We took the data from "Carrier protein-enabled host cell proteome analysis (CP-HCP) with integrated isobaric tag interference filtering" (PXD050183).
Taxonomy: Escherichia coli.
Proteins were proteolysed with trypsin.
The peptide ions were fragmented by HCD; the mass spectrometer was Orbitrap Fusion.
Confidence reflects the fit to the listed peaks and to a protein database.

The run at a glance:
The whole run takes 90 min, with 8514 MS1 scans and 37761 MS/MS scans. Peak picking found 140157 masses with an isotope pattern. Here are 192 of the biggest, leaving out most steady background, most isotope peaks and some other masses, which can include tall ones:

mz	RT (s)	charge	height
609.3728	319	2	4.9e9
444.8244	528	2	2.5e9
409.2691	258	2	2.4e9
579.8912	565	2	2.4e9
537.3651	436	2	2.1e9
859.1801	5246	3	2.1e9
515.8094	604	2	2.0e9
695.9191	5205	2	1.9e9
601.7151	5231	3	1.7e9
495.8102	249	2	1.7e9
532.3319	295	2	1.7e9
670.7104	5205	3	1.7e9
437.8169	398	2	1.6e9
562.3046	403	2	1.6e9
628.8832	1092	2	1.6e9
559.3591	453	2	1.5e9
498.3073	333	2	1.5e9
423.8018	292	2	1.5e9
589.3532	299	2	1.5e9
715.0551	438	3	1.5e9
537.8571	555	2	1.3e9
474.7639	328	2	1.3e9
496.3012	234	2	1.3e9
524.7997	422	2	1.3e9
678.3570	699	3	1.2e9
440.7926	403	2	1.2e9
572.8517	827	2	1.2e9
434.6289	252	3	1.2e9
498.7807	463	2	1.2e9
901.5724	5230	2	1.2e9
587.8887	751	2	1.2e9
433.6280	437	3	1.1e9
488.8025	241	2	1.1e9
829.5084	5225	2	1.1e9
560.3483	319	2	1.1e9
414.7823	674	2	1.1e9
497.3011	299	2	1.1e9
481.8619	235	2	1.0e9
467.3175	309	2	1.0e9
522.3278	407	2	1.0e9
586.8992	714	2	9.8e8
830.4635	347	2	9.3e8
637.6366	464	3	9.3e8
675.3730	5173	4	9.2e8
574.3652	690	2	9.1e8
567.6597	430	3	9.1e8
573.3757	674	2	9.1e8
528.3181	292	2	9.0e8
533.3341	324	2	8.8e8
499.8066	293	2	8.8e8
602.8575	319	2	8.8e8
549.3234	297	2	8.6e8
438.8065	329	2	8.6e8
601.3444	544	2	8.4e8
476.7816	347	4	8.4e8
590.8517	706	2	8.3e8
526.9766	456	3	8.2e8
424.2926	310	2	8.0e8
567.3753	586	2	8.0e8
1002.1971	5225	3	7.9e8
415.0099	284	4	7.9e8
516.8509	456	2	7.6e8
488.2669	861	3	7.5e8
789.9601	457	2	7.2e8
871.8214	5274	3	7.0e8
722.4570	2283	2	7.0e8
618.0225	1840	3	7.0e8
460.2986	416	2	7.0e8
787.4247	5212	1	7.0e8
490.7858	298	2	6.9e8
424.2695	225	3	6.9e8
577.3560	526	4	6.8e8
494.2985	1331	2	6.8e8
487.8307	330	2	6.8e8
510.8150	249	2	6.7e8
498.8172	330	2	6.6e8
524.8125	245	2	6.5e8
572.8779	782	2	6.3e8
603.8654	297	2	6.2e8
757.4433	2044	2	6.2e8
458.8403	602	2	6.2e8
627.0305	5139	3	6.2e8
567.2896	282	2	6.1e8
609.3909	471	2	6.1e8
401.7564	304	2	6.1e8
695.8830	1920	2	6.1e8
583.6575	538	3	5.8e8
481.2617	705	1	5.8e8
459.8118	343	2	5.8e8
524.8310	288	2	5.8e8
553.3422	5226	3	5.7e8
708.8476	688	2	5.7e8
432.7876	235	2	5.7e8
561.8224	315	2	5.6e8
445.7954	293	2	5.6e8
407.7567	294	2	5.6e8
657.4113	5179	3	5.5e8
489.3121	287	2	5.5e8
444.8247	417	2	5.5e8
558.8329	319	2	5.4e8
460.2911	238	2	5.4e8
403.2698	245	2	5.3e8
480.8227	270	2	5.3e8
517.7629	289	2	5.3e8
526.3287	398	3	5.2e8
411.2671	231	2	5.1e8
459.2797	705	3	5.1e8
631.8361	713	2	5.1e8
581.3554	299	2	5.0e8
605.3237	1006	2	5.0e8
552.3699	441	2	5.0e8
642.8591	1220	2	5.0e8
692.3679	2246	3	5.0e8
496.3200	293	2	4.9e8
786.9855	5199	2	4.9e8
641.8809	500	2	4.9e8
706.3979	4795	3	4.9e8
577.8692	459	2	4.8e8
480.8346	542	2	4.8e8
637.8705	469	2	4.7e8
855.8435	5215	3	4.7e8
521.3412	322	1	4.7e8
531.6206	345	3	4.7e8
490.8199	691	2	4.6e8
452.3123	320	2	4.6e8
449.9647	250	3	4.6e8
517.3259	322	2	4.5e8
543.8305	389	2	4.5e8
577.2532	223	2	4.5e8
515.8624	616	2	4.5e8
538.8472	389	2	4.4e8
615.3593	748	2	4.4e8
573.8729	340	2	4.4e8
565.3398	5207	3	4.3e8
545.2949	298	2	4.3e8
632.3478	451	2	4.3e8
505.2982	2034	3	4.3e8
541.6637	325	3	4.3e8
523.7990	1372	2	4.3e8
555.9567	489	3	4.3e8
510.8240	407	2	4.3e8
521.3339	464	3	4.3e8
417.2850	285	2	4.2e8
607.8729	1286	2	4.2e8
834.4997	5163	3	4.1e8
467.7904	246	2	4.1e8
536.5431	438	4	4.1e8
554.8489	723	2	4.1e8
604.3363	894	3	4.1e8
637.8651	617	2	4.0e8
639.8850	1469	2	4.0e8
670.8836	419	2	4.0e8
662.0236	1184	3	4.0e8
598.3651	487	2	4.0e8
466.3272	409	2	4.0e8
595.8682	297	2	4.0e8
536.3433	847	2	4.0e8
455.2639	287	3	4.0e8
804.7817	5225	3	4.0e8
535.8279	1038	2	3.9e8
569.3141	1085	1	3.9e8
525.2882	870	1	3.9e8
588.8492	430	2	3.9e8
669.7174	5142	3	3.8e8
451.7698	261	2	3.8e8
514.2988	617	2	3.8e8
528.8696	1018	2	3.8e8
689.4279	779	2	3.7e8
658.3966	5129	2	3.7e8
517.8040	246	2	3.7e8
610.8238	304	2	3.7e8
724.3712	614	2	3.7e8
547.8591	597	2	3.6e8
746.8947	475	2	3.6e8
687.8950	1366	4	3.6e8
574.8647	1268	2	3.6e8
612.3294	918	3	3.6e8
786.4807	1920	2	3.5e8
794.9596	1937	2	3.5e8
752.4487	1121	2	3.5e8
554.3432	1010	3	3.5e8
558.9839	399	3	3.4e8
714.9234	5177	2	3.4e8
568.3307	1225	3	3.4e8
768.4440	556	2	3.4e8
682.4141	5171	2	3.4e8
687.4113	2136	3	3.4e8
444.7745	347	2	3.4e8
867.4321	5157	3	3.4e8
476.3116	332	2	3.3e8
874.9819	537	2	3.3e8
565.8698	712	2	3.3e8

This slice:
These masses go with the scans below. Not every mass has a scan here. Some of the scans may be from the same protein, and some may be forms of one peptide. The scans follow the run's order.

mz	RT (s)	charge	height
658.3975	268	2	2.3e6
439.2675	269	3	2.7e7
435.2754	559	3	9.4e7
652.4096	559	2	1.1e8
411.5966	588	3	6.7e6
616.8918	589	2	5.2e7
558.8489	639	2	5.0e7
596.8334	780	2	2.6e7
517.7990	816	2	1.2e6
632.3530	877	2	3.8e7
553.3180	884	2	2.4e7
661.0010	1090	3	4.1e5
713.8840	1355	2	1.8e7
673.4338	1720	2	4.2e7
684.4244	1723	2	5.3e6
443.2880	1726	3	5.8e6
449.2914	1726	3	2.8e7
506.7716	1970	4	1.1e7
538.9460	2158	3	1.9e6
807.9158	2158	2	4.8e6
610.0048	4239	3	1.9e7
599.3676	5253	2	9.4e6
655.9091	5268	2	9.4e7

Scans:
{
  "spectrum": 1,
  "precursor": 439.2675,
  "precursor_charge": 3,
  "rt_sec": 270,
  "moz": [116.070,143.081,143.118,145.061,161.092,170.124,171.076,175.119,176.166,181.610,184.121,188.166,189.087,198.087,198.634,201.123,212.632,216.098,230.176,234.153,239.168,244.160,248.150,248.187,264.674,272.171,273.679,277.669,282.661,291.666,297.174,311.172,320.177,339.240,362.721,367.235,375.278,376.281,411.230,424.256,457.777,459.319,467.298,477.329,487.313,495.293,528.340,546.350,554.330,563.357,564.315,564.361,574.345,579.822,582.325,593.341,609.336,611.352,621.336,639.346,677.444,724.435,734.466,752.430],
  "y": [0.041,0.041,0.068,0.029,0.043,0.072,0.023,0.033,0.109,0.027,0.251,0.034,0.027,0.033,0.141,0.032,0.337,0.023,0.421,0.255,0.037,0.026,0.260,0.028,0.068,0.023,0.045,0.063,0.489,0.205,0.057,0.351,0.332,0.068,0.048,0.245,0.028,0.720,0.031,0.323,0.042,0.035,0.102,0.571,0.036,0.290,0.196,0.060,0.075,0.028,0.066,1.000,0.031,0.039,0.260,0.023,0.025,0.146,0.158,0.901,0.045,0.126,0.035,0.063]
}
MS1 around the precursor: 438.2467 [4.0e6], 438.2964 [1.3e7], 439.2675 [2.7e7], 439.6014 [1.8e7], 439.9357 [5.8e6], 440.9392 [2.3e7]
Ions assigned:
ion	m/z
y1 +K[+229.1629]	376.281
y2 +T	477.329
y2 2+	239.168
y3 +S	564.361
y4 +L	677.444
y5 +G	734.466
b1 +[+229.1629]-H	367.235
b1 2+	184.121
b2 +G	424.256
b2 2+	212.632
b3 +A	495.293
b3 2+	248.150
b4 +S	582.325
b4 2+	291.666
b5 +G	639.346
b5 2+	320.177
b6 +L	752.430
y2-H2O	459.319
y3-H2O	546.350
y3-H2O 2+	273.679
b4-H2O	564.315
b4-H2O 2+	282.661
b5-H2O	621.336
b5-H2O 2+	311.172
b7-H2O 2+	411.230
a1	339.240
a3	467.298
a4	554.330
a5	611.352
a6	724.435
internal SG	145.061
Likeliest peptide: [+229.1629]-HGASGLSTK[+229.1629], near certain
Protein: D-tagatose-1,6-bisphosphate aldolase subunit GatY (gatY, P0C8J6)

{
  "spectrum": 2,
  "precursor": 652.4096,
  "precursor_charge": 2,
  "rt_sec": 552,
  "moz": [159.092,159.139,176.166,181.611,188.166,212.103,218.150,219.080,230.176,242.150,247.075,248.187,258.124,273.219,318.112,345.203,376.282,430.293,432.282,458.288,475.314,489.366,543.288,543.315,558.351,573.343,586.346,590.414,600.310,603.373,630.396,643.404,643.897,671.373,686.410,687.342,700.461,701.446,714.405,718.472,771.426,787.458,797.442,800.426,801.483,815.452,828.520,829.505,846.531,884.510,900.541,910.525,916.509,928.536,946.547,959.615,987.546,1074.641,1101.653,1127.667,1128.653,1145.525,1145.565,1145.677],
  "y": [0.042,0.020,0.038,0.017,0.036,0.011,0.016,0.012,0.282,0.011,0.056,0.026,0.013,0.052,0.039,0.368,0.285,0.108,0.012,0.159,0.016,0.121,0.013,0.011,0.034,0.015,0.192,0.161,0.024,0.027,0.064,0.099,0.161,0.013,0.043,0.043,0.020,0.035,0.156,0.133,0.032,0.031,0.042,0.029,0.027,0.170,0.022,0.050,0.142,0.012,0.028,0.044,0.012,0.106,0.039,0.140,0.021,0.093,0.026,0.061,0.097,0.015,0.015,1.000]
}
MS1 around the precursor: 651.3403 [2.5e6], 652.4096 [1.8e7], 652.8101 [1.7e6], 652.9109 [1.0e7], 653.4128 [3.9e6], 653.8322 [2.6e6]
Ions assigned:
ion	m/z
y1 +K[+229.1629]	376.282
y2 +I	489.366
y3 +T	590.414
y4 +Q	718.472
y5 +Q	846.531
y6 +I	959.615
b1 +[+229.1629]-D	345.203
b2 +I	458.288
b3 +Q	586.346
b4 +Q	714.405
b5 +T	815.452
b6 +I	928.536
y4-H2O	700.461
y4-NH3	701.446
y5-H2O	828.520
y5-NH3	829.505
b5-H2O	797.442
b6-H2O	910.525
a2	430.293
a3	558.351
a4	686.410
a5	787.458
a6	900.541
p-H2O 2+	643.404
p-NH3 2+	643.897
Likeliest peptide: [+229.1629]-DIQQTIK[+229.1629], near certain
Protein: D-tagatose-1,6-bisphosphate aldolase subunit GatY (gatY, P0C8J6)

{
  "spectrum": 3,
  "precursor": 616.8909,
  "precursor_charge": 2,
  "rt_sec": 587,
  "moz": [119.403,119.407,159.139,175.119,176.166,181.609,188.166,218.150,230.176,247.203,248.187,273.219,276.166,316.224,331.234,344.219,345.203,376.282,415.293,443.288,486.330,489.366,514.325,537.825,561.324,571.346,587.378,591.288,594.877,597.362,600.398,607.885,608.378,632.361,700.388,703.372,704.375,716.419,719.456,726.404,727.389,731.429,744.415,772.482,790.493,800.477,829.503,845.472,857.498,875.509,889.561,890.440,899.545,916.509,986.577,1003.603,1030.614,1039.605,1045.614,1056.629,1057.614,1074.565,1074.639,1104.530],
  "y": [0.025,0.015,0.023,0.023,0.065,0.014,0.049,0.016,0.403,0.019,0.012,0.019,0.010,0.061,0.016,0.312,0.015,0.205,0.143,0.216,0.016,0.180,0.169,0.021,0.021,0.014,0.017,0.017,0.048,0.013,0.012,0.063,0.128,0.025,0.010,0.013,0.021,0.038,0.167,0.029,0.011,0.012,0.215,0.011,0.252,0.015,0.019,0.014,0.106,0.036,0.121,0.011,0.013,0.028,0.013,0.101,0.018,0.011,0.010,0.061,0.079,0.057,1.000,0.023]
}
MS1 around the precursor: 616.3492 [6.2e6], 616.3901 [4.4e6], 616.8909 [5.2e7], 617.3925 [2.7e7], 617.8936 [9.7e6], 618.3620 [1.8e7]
Ions assigned:
ion	m/z
y1 +K[+229.1629]	376.282
y2 +L	489.366
y4 +TE	719.456
y5 +A	790.493
y6 +V	889.561
b1 +[+229.1629]-N	344.219
b2 +V	443.288
b3 +A	514.325
b5 +TE	744.415
b6 +L	857.498
y3-H2O	600.398
y5-H2O	772.482
b4-H2O	597.362
b5-H2O	726.404
b5-NH3	727.389
a1	316.224
a2	415.293
a3	486.330
a5	716.419
a6	829.503
p-H2O 2+	607.885
p-NH3 2+	608.378
Likeliest peptide: [+229.1629]-NVATELK[+229.1629], very likely
Protein: D-tagatose-1,6-bisphosphate aldolase subunit GatY (gatY, P0C8J6) (or a close relative)

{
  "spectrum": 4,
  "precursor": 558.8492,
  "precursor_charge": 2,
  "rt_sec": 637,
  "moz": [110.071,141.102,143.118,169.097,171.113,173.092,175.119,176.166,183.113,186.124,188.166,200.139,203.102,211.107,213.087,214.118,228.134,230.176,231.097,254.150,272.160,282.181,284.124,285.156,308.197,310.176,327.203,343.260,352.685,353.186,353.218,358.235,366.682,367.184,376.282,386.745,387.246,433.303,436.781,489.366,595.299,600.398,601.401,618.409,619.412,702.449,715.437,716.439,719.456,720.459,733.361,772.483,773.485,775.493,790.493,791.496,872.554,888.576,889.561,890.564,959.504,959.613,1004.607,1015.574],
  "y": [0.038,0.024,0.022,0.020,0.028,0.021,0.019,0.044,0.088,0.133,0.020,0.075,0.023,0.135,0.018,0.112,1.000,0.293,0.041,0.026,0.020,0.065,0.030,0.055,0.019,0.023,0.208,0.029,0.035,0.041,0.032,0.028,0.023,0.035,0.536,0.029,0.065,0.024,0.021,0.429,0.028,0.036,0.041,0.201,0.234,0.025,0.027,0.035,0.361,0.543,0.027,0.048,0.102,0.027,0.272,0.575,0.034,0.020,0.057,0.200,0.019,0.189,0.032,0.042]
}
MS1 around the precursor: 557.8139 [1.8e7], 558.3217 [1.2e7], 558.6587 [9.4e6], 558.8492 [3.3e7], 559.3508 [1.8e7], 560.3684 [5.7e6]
Compared with scan 3, the neutral mass is about 116.08 Da lighter. Recurring here: scan 3's y1, y2, y4, y5 and y6. Moved by the same mass: scan 3's b1 to 228.134 (b2 here), b2 to 327.203 (b3 here).
Ions assigned:
ion	m/z
y1 +K[+229.1629]	376.282
y2 +L	489.366
y3 +E	618.409
y4 +T	719.456
y5 +A	790.493
y6 +V	889.561
b2 +IN	228.134
b3 +V	327.203
y3-H2O	600.398
y5-H2O	772.483
y5-H2O 2+	386.745
b2-NH3	211.107
b3-NH3	310.176
a2	200.139
internal VA-CO	143.118
internal VA	171.113
internal AT	173.092
internal NV-CO	186.124
internal TE-CO	203.102
internal TE-H2O	213.087
internal NV	214.118
internal TE	231.097
internal VAT-H2O	254.150
internal VAT	272.160
internal NVA	285.156
Likeliest peptide: INVATELK[+229.1629], near certain
Protein: D-tagatose-1,6-bisphosphate aldolase subunit GatY (gatY, P0C8J6)

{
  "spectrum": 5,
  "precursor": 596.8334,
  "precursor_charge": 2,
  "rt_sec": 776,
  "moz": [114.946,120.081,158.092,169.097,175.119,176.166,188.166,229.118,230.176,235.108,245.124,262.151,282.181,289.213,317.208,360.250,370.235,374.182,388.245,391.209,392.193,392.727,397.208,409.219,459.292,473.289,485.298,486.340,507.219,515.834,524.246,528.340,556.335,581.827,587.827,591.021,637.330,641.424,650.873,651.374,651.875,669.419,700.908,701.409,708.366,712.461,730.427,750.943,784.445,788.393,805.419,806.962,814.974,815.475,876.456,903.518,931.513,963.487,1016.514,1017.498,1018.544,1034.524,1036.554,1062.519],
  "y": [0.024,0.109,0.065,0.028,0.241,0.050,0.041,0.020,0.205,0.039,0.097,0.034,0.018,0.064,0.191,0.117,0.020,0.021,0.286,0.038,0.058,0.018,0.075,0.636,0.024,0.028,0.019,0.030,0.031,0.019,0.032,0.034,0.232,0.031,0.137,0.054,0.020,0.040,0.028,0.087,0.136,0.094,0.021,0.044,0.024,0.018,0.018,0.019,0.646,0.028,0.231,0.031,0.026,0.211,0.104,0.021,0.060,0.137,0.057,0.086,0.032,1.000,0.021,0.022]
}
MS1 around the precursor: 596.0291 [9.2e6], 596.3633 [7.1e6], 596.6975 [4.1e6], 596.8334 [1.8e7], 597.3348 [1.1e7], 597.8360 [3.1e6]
Ions assigned:
ion	m/z
y1 +R	175.119
y2 +S	262.151
y3 +F	409.219
y4 +D	524.246
y5 +L	637.330
y6 +A	708.366
y7 +P	805.419
y8 +A	876.456
b1 +[+229.1629]-S	317.208
b2 +A	388.245
b3 +P	485.298
b4 +A	556.335
b5 +L	669.419
b6 +D	784.445
b7 +F	931.513
b8 +S	1018.544
y1-NH3	158.092
y2-NH3	245.124
y3-H2O	391.209
y3-NH3	392.193
y4-NH3	507.219
y7-NH3	788.393
b2-H2O	370.235
a2	360.250
a5	641.424
a7	903.518
p-H2O 2+	587.827
internal AP	169.097
internal LD	229.118
internal FS	235.108
internal PAL	282.181
internal PALD	397.208
Imm-F	120.081
Likeliest peptide: [+229.1629]-SAPALDFSR, near certain
Protein: D-tagatose-1,6-bisphosphate aldolase subunit GatY (gatY, P0C8J6)

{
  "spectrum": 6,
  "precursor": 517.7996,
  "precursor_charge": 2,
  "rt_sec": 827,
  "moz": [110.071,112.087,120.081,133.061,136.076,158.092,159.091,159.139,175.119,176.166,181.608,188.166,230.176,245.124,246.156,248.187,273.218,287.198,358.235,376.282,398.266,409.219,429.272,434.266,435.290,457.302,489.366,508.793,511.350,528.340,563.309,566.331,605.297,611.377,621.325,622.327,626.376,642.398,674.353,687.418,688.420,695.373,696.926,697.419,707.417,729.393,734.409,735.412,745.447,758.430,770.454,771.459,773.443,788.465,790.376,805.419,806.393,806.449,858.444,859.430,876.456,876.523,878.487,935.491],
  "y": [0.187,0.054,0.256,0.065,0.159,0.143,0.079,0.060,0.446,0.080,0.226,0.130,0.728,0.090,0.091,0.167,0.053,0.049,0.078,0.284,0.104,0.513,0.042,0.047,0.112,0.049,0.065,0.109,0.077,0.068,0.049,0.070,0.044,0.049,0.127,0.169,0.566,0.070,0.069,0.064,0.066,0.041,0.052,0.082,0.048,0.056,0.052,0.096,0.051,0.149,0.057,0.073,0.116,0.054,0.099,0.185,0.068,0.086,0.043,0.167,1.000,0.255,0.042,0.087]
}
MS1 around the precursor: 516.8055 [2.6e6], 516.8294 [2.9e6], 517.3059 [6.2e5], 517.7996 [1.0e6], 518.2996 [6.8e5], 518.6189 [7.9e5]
Against scan 5, the neutral mass is about 158.07 Da lighter. The peaks in common include scan 5's y1 and y3. Moved by the same mass: that scan's b4 to 398.266 (b2 here), b5 to 511.350 (b3 here), b6 to 626.376 (b4 here), b7 to 773.443 (b5 here).
Ions assigned:
ion	m/z
y1 +R	175.119
y3 +FS	409.219
b2 +[+229.1629]-PA	398.266
b3 +L	511.350
b4 +D	626.376
b5 +F	773.443
y1-NH3	158.092
y2-NH3	245.124
a5	745.447
p-H2O 2+	508.793
Imm-R-NH3	112.087
Imm-F	120.081
Likeliest peptide: [+229.1629]-PALDFSR, very likely
Protein: D-tagatose-1,6-bisphosphate aldolase subunit GatY (gatY, P0C8J6)

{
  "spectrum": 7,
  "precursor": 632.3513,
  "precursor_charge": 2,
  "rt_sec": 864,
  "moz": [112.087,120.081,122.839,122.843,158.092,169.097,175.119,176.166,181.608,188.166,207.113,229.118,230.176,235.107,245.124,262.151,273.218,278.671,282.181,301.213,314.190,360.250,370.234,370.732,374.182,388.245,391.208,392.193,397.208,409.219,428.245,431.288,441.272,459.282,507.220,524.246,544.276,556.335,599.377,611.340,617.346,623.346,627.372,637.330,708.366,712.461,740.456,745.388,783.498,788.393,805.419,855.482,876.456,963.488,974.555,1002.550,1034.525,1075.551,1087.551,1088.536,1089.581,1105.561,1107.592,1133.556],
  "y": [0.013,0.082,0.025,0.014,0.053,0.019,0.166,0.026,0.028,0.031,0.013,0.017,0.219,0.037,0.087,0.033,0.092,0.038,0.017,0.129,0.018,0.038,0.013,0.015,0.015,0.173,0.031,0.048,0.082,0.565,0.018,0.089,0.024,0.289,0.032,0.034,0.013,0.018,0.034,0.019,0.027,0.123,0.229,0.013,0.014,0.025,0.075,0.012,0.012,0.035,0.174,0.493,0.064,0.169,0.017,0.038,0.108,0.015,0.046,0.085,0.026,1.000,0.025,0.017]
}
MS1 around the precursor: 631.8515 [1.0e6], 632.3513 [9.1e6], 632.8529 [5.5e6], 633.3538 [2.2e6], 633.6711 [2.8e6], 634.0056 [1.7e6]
Relative to scan 5, this peptide measures about 71.04 Da heavier. Recurring here: scan 5's y1, y2, y3, y4, y5, y6, y7 and y8. Shifted by that mass: scan 5's b1 to 388.245 (b2 here), b2 to 459.282 (b3 here), b3 to 556.335 (b4 here), b4 to 627.372 (b5 here), b5 to 740.456 (b6 here).
Ions assigned:
ion	m/z
y1 +R	175.119
y2 +S	262.151
y3 +F	409.219
y4 +D	524.246
y5 +L	637.330
y6 +A	708.366
y7 +P	805.419
y8 +A	876.456
y9 +S	963.488
b1 +[+229.1629]-A	301.213
b2 +S	388.245
b3 +A	459.282
b4 +P	556.335
b5 +A	627.372
b6 +L	740.456
b7 +D	855.482
b8 +F	1002.550
b9 +S	1089.581
y1-NH3	158.092
y2-NH3	245.124
y3-H2O	391.208
y3-NH3	392.193
y4-NH3	507.220
y7-NH3	788.393
b2-H2O	370.234
b3-H2O	441.272
a2	360.250
a3	431.288
a6	712.461
a8	974.555
p-H2O 2+	623.346
internal AP	169.097
internal FS-CO	207.113
internal LD	229.118
internal FS	235.107
internal PAL	282.181
internal PALD	397.208
internal PALDF	544.276
Imm-R-NH3	112.087
Imm-F	120.081
Likeliest peptide: [+229.1629]-ASAPALDFSR, near certain
Protein: D-tagatose-1,6-bisphosphate aldolase subunit GatY (gatY, P0C8J6)

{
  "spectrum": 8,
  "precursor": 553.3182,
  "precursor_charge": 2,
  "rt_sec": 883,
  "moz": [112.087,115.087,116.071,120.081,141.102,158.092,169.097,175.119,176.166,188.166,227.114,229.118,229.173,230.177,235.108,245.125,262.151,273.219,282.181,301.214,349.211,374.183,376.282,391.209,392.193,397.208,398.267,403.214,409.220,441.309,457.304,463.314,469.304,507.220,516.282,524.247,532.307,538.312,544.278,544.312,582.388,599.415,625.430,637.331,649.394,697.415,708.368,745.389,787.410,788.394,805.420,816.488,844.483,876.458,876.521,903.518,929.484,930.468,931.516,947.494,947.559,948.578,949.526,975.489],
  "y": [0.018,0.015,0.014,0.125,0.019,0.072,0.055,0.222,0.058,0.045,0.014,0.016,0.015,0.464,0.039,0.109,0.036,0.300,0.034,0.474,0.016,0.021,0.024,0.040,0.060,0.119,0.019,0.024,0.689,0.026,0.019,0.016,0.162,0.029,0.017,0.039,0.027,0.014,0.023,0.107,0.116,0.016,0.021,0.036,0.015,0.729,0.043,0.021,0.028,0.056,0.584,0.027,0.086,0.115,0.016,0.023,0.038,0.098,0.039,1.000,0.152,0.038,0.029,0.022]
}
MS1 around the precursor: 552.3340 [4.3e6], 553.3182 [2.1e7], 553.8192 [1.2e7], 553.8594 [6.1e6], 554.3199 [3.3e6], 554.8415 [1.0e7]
Relative to scan 6, the neutral mass is about 71.04 Da heavier. Shared peaks include that scan's y1 and y3. Shifted by that mass: that scan's b3 to 582.388 (b4 here), b4 to 697.415 (b5 here), b5 to 844.483 (b6 here).
Ions assigned:
ion	m/z
y1 +R	175.119
y2 +S	262.151
y3 +F	409.220
y4 +D	524.247
y5 +L	637.331
y6 +A	708.368
y7 +P	805.420
y7 2+	403.214
b4	582.388
b5 +D	697.415
b6 +F	844.483
b7 +S	931.516
y1-NH3	158.092
y2-NH3	245.125
y3-H2O	391.209
y3-NH3	392.193
y4-NH3	507.220
y7-H2O	787.410
y7-NH3	788.394
a6	816.488
a7	903.518
p-H2O 2+	544.312
internal PA-CO	141.102
internal PA	169.097
internal LD	229.118
internal FS	235.108
internal PAL	282.181
internal PALD	397.208
internal PALDF	544.278
Imm-R-NH3	112.087
Imm-F	120.081
Likeliest peptide: [+229.1629]-APALDFSR, near certain
Protein: D-tagatose-1,6-bisphosphate aldolase subunit GatY (gatY, P0C8J6)

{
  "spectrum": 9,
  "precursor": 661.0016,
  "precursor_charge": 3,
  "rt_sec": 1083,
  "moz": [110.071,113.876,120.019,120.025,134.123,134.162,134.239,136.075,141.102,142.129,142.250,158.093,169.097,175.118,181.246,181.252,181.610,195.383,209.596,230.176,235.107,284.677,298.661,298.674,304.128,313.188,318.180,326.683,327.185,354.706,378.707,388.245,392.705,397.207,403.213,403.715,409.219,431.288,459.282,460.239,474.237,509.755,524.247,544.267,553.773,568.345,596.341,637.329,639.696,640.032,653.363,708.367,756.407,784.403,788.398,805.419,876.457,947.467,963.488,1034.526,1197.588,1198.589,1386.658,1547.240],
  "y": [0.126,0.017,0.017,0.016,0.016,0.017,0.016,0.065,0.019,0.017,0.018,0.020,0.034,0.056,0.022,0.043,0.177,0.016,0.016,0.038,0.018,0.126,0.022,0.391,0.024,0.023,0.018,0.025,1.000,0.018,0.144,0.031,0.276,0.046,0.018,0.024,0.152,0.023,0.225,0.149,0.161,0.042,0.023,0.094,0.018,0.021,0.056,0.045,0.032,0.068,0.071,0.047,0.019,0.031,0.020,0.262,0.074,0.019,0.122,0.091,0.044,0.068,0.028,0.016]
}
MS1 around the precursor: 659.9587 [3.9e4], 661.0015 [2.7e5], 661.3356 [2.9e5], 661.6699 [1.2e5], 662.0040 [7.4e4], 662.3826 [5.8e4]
Relative to scan 7, the neutral mass is about 717.29 Da heavier. Recurring here: scan 7's y1, y3, y4, y5, y6, y7, y8 and y9.
Ions assigned:
ion	m/z
y1 +R	175.118
y3 +FS	409.219
y4 +D	524.247
y5 +L	637.329
y6 +A	708.367
y7 +P	805.419
y7 2+	403.213
y8 +A	876.457
y9 +S	963.488
y10 +A	1034.526
y11 +Y	1197.588
b2 +[+229.1629]-GT	388.245
b3 +A	459.282
b4 +H	596.341
b4 2+	298.674
b5 +G	653.363
b5 2+	327.185
b6 +M	784.403
b6 2+	392.705
b7 +Y	947.467
b7 2+	474.237
b8 2+ +A	509.755
y1-NH3	158.093
y7-NH3	788.398
b5-H2O 2+	318.180
b9-H2O 2+	544.267
a3	431.288
a4	568.345
a6	756.407
internal AP-CO	141.102
internal AP	169.097
internal YA	235.107
internal PALD	397.207
Imm-H	110.071
Imm-Y	136.075
Likeliest peptide: [+229.1629]-GTAHGMYASAPALDFSR, near certain
Protein: D-tagatose-1,6-bisphosphate aldolase subunit GatY (gatY, P0C8J6)

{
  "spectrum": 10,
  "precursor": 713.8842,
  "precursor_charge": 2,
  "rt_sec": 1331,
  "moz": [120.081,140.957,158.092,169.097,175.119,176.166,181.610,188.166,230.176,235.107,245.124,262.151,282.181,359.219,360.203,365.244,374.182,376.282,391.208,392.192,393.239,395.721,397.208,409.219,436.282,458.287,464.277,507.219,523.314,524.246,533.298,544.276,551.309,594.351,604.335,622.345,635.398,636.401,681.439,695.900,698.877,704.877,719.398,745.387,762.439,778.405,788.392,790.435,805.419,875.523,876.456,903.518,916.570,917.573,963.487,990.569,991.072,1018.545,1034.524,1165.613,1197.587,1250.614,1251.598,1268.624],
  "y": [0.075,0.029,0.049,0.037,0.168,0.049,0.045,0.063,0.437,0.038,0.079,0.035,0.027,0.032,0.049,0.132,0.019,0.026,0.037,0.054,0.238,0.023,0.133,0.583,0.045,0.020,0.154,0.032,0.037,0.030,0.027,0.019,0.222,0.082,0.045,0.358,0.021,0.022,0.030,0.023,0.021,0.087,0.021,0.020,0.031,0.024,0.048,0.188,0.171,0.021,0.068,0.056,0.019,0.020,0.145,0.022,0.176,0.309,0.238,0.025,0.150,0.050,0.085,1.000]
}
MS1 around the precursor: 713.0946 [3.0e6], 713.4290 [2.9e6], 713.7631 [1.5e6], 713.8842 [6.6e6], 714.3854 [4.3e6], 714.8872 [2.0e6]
Against scan 7, this peptide measures about 163.07 Da heavier. Recurring here: scan 7's y1, y2, y3, y4, y7, y8 and y9. Shifted by that mass: scan 7's b1 to 464.277 (b2 here), b2 to 551.309 (b3 here), b3 to 622.345 (b4 here), b4 to 719.398 (b5 here), b5 to 790.435 (b6 here).
Ions assigned:
ion	m/z
y1 +R	175.119
y2 +S	262.151
y3 +F	409.219
y4 +D	524.246
y7 +PAL	805.419
y8 +A	876.456
y9 +S	963.487
y10 +A	1034.524
b1 +[+229.1629]-Y	393.239
b2 +A	464.277
b3 +S	551.309
b4 +A	622.345
b5 +P	719.398
b6 +A	790.435
b7 +L	903.518
b8 +D	1018.545
b9 +F	1165.613
y1-NH3	158.092
y2-NH3	245.124
y3-H2O	391.208
y3-NH3	392.192
y4-NH3	507.219
y7-NH3	788.392
b3-H2O	533.298
b4-H2O	604.335
a1	365.244
a2	436.282
a3	523.314
a4	594.351
a6	762.439
a7	875.523
p-H2O 2+	704.877
internal AP	169.097
internal FS	235.107
internal PAL	282.181
internal PALD	397.208
internal PALDF	544.276
Imm-F	120.081
Likeliest peptide: [+229.1629]-YASAPALDFSR, near certain
Protein: D-tagatose-1,6-bisphosphate aldolase subunit GatY (gatY, P0C8J6)

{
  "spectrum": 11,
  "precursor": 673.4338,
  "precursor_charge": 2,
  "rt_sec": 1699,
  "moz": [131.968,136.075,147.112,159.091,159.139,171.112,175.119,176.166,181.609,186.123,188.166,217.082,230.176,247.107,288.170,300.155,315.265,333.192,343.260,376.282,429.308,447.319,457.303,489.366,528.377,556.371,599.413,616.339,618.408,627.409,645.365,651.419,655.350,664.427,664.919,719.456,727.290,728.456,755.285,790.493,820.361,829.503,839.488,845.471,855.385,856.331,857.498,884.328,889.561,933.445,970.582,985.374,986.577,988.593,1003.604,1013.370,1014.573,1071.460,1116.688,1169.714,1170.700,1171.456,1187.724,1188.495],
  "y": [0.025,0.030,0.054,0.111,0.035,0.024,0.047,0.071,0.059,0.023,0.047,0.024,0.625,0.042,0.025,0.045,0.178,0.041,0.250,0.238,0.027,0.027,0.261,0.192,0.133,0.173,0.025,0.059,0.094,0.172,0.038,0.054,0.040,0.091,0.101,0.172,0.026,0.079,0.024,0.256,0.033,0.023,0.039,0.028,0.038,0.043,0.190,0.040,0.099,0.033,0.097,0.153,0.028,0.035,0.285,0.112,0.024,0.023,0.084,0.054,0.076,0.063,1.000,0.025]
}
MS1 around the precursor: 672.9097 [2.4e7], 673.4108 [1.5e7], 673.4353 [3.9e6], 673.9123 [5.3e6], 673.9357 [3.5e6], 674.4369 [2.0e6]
Relative to scan 4, the neutral mass is about 229.17 Da heavier. Shared peaks include that scan's y1, y2, y3, y4, y5 and y6. Moved by the same mass: scan 4's b2 to 457.303, b3 to 556.371.
Ions assigned:
ion	m/z
y1 +K[+229.1629]	376.282
y2 +L	489.366
y3 +E	618.408
y4 +T	719.456
y5 +A	790.493
y6 +V	889.561
y7 +N	1003.604
b1 +[+229.1629]-I	343.260
b2 +N	457.303
b3 +V	556.371
b4 +A	627.409
b5 +T	728.456
b6 +E	857.498
b7 +L	970.582
y7-NH3	986.577
b6-H2O	839.488
a1	315.265
a2	429.308
a3	528.377
a4	599.413
a6	829.503
p-H2O 2+	664.427
p-NH3 2+	664.919
internal VA	171.112
Likeliest peptide: [+229.1629]-INVATELK[+229.1629], near certain
Protein: D-tagatose-1,6-bisphosphate aldolase subunit GatY (gatY, P0C8J6)

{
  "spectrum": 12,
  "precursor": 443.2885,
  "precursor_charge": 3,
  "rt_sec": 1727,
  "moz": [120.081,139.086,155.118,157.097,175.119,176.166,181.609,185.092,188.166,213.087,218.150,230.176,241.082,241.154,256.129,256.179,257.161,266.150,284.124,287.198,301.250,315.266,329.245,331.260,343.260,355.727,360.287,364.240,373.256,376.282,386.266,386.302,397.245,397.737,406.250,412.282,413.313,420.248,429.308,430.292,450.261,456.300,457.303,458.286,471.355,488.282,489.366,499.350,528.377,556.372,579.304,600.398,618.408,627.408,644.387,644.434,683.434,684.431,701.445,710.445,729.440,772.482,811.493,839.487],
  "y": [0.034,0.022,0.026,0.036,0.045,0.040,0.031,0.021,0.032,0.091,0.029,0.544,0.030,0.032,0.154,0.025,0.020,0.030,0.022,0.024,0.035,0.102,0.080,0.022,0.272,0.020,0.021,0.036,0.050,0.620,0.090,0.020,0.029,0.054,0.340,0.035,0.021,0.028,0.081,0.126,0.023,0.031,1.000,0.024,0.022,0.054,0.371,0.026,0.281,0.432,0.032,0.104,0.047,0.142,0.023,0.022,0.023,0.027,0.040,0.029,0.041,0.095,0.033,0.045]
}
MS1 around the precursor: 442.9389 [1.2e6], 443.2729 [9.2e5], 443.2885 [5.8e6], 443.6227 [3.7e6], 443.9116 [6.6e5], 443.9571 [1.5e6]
Compared with scan 11, this peptide measures about 18.01 Da lighter. Recurring here: scan 11's b1, b2, b3, b4, y1, y2 and y3. Shifted by that mass: that scan's b5 to 710.445, b6 to 839.487, y4 to 701.445, y5 to 772.482.
Ions assigned:
ion	m/z
y1 +K[+229.1629]	376.282
y2 +L	489.366
y3 +E	618.408
y4 +T[-18.0106]	701.445
y5 +A	772.482
b1 +[+229.1629]-I	343.260
b2 +N	457.303
b3 +V	556.372
b4 +A	627.408
b5 +T[-18.0106]	710.445
b6 +E	839.487
y2-H2O	471.355
y3-H2O	600.398
y4-H2O	683.434
y4-NH3	684.431
a1	315.266
a2	429.308
a3	528.377
a6	811.493
internal T[-18.0106]E-CO	185.092
internal T[-18.0106]E	213.087
Likeliest peptide: [+229.1629]-INVAT[-18.0106]ELK[+229.1629], very likely
Protein: D-tagatose-1,6-bisphosphate aldolase subunit GatY (gatY, P0C8J6)

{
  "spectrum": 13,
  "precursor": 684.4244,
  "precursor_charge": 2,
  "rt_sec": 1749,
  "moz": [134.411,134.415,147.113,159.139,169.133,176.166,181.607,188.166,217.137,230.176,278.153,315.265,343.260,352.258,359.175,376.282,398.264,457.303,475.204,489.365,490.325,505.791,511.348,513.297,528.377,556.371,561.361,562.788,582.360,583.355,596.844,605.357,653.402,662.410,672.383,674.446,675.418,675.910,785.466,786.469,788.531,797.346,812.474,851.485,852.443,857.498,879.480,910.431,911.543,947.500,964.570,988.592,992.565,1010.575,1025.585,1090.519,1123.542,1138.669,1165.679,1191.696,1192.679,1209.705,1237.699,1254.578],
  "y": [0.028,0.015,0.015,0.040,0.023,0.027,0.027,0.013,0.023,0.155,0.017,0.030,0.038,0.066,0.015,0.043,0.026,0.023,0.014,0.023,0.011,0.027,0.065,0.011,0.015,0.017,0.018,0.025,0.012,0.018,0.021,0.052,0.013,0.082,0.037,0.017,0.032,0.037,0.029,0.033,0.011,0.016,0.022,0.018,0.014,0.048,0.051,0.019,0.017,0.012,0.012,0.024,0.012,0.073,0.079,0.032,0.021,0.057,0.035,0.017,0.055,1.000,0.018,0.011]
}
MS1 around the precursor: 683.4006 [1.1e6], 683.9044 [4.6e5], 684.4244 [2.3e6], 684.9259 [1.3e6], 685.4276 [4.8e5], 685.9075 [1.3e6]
Relative to scan 11, the neutral mass is about 21.98 Da heavier. Recurring here: that scan's b1, b2, b3, y1 and y2. Moved by the same mass: that scan's b6 to 879.480, b7 to 992.565, y5 to 812.474, y6 to 911.543, y7 to 1025.585.
Ions assigned:
ion	m/z
y1 +K[+229.1629]	376.282
y2 +L	489.365
y5 +ATE[+21.9819]	812.474
y6 +V	911.543
y7 +N	1025.585
y7 2+	513.297
b1 +[+229.1629]-I	343.260
b2 +N	457.303
b3 +V	556.371
b6 +ATE[+21.9819]	879.480
b7 +L	992.565
a1	315.265
a3	528.377
a6	851.485
a7	964.570
p-H2O 2+	675.418
p-NH3 2+	675.910
Likeliest peptide: [+229.1629]-INVATELK[+229.1629] and a sodium ion in place of a proton (+21.982 Da), position not fixed by the fragments, toss-up
Protein: D-tagatose-1,6-bisphosphate aldolase subunit GatY (gatY, P0C8J6), if the peptide is right

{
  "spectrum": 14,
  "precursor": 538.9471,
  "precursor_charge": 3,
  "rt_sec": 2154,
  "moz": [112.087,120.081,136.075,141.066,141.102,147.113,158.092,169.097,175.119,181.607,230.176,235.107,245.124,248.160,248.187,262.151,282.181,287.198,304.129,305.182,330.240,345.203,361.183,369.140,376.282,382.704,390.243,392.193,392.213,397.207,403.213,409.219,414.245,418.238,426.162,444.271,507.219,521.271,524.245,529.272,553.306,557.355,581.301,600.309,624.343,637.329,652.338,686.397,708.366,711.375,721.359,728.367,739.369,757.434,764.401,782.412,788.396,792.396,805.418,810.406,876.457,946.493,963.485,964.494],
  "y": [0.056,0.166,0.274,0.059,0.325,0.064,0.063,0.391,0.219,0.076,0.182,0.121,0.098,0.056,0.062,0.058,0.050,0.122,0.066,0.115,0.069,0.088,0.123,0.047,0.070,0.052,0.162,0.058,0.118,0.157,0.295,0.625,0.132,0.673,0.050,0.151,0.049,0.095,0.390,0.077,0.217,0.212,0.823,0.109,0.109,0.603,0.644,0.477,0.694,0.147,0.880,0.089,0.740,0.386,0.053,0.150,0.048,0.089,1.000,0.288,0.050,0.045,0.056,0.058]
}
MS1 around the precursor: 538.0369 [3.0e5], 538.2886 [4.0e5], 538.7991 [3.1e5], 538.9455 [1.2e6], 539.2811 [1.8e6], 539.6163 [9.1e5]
Against scan 10, this peptide measures about 188.07 Da heavier. Shared peaks include scan 10's y1, y2, y3, y4, y7, y8 and y9. Shifted by that mass: that scan's b2 to 652.338 (b4 here), b3 to 739.369 (b5 here), b4 to 810.406 (b6 here).
Ions assigned:
ion	m/z
y1 +R	175.119
y2 +S	262.151
y3 +F	409.219
y4 +D	524.245
y5 +L	637.329
y6 +A	708.366
y7 +P	805.418
y7 2+	403.213
y8 +A	876.457
y9 +S	963.485
b4	652.338
b5 +S	739.369
b6 +A	810.406
y1-NH3	158.092
y2-NH3	245.124
y3-NH3	392.193
y4-NH3	507.219
y7-NH3	788.396
b5-H2O	721.359
b6-H2O	792.396
internal AP-CO	141.102
internal AP	169.097
internal YA	235.107
internal PAL	282.181
internal PALD	397.207
Imm-R-NH3	112.087
Imm-F	120.081
Imm-Y	136.075
y9 isotope	964.494
Likeliest peptide: [+229.1629]-GMYASAPALDFSR, near certain
Protein: D-tagatose-1,6-bisphosphate aldolase subunit GatY (gatY, P0C8J6)

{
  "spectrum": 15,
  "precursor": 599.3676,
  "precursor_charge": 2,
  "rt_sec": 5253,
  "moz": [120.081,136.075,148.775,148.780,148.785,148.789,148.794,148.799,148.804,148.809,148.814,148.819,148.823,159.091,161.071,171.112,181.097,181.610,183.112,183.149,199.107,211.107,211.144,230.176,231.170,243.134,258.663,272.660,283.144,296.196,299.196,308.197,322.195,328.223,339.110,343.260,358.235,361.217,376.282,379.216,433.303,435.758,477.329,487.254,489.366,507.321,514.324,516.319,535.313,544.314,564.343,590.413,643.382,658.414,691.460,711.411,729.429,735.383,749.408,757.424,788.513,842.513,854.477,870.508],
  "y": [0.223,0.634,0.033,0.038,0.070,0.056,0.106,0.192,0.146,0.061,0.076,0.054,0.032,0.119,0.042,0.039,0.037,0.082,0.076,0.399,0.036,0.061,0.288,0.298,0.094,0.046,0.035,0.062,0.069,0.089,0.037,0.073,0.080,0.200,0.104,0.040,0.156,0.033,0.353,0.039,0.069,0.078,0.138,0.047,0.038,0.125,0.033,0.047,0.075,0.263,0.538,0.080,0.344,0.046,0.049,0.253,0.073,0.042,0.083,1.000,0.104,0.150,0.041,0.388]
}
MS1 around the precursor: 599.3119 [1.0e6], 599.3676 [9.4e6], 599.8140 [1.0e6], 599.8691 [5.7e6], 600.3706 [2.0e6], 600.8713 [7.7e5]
Ions assigned:
ion	m/z
y2 +LV	231.170
y3 +P	328.223
b1 +[+229.1629]-Q	358.235
b2 +W	544.314
b3 +V	643.382
b4 +N	757.424
b5 +L	870.508
a2	516.319
a4	729.429
a5	842.513
Imm-W	159.091
Likeliest peptide: [+229.1629]-QWVNLPLV, near certain
Protein: D-tagatose-1,6-bisphosphate aldolase subunit GatY (gatY, P0C8J6)

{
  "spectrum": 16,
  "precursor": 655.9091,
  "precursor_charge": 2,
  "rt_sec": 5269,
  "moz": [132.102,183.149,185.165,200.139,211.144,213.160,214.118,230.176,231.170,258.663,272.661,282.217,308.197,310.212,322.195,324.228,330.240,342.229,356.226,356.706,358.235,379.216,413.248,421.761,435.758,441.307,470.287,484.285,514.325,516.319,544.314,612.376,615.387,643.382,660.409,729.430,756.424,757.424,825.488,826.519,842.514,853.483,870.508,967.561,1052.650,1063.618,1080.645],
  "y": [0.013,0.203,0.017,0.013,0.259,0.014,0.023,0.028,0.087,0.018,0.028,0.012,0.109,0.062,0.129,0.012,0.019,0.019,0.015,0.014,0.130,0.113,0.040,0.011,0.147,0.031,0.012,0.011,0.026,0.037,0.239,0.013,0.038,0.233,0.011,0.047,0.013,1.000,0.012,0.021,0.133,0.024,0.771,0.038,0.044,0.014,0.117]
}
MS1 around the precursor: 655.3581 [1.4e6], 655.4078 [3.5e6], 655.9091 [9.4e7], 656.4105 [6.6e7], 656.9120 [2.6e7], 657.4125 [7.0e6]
Against scan 15, the neutral mass is about 113.08 Da heavier. Shared peaks include scan 15's b1, b2, b3, b4 and b5. Shifted by that mass: that scan's y3 to 441.307 (y4 here).
Ions assigned:
ion	m/z
y1 +L	132.102
y2 +V	231.170
y4 +PL	441.307
b1 +[+229.1629]-Q	358.235
b2 +W	544.314
b3 +V	643.382
b4 +N	757.424
b5 +L	870.508
b6 +P	967.561
b7 +L	1080.645
y2-H2O	213.160
b5-NH3	853.483
b7-NH3	1063.618
a1	330.240
a2	516.319
a3	615.387
a4	729.430
a5	842.514
a7	1052.650
internal LP-CO	183.149
internal LP	211.144
internal VN	214.118
internal PLV	310.212
internal LPL	324.228
Likeliest peptide: [+229.1629]-QWVNLPLVL, near certain
Protein: D-tagatose-1,6-bisphosphate aldolase subunit GatY (gatY, P0C8J6)

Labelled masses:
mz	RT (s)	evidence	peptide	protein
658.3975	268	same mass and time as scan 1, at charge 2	[+229.1629]-HGASGLSTK[+229.1629]	gatY
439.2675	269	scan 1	[+229.1629]-HGASGLSTK[+229.1629]	gatY
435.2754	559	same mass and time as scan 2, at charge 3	[+229.1629]-DIQQTIK[+229.1629]	gatY
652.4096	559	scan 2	[+229.1629]-DIQQTIK[+229.1629]	gatY
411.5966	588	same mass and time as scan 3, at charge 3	[+229.1629]-NVATELK[+229.1629]	gatY (or a close relative)
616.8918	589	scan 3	[+229.1629]-NVATELK[+229.1629]	gatY (or a close relative)
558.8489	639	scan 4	INVATELK[+229.1629]	gatY
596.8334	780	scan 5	[+229.1629]-SAPALDFSR	gatY
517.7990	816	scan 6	[+229.1629]-PALDFSR	gatY
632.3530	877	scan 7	[+229.1629]-ASAPALDFSR	gatY
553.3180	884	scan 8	[+229.1629]-APALDFSR	gatY
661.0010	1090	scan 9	[+229.1629]-GTAHGMYASAPALDFSR	gatY
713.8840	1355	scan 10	[+229.1629]-YASAPALDFSR	gatY
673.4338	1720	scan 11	[+229.1629]-INVATELK[+229.1629]	gatY
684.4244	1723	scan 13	[+229.1629]-INVATELK[+229.1629], carrying a sodium ion in place of a proton (+21.982 Da) at an undetermined site (uncertain)	gatY, if the peptide is right
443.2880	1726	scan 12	[+229.1629]-INVAT[-18.0106]ELK[+229.1629]	gatY
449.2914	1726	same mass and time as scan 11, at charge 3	[+229.1629]-INVATELK[+229.1629]	gatY
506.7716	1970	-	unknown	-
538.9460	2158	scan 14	[+229.1629]-GMYASAPALDFSR	gatY
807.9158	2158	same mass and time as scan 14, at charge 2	[+229.1629]-GMYASAPALDFSR	gatY
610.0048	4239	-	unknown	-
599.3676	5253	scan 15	[+229.1629]-QWVNLPLV	gatY
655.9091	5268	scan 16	[+229.1629]-QWVNLPLVL	gatY

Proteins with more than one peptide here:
- Scans 1, 2, 3, 4, 5, 6, 7, 8, 9, 10, 11, 12, 14, 15 and 16: 13 peptides of D-tagatose-1,6-bisphosphate aldolase subunit GatY (gatY, P0C8J6). These scans cover residues 177-193, 199-223 and 229-236 of its 284 residues. 1 of the peptides could also come from a close relative. Scan 13 may belong here too.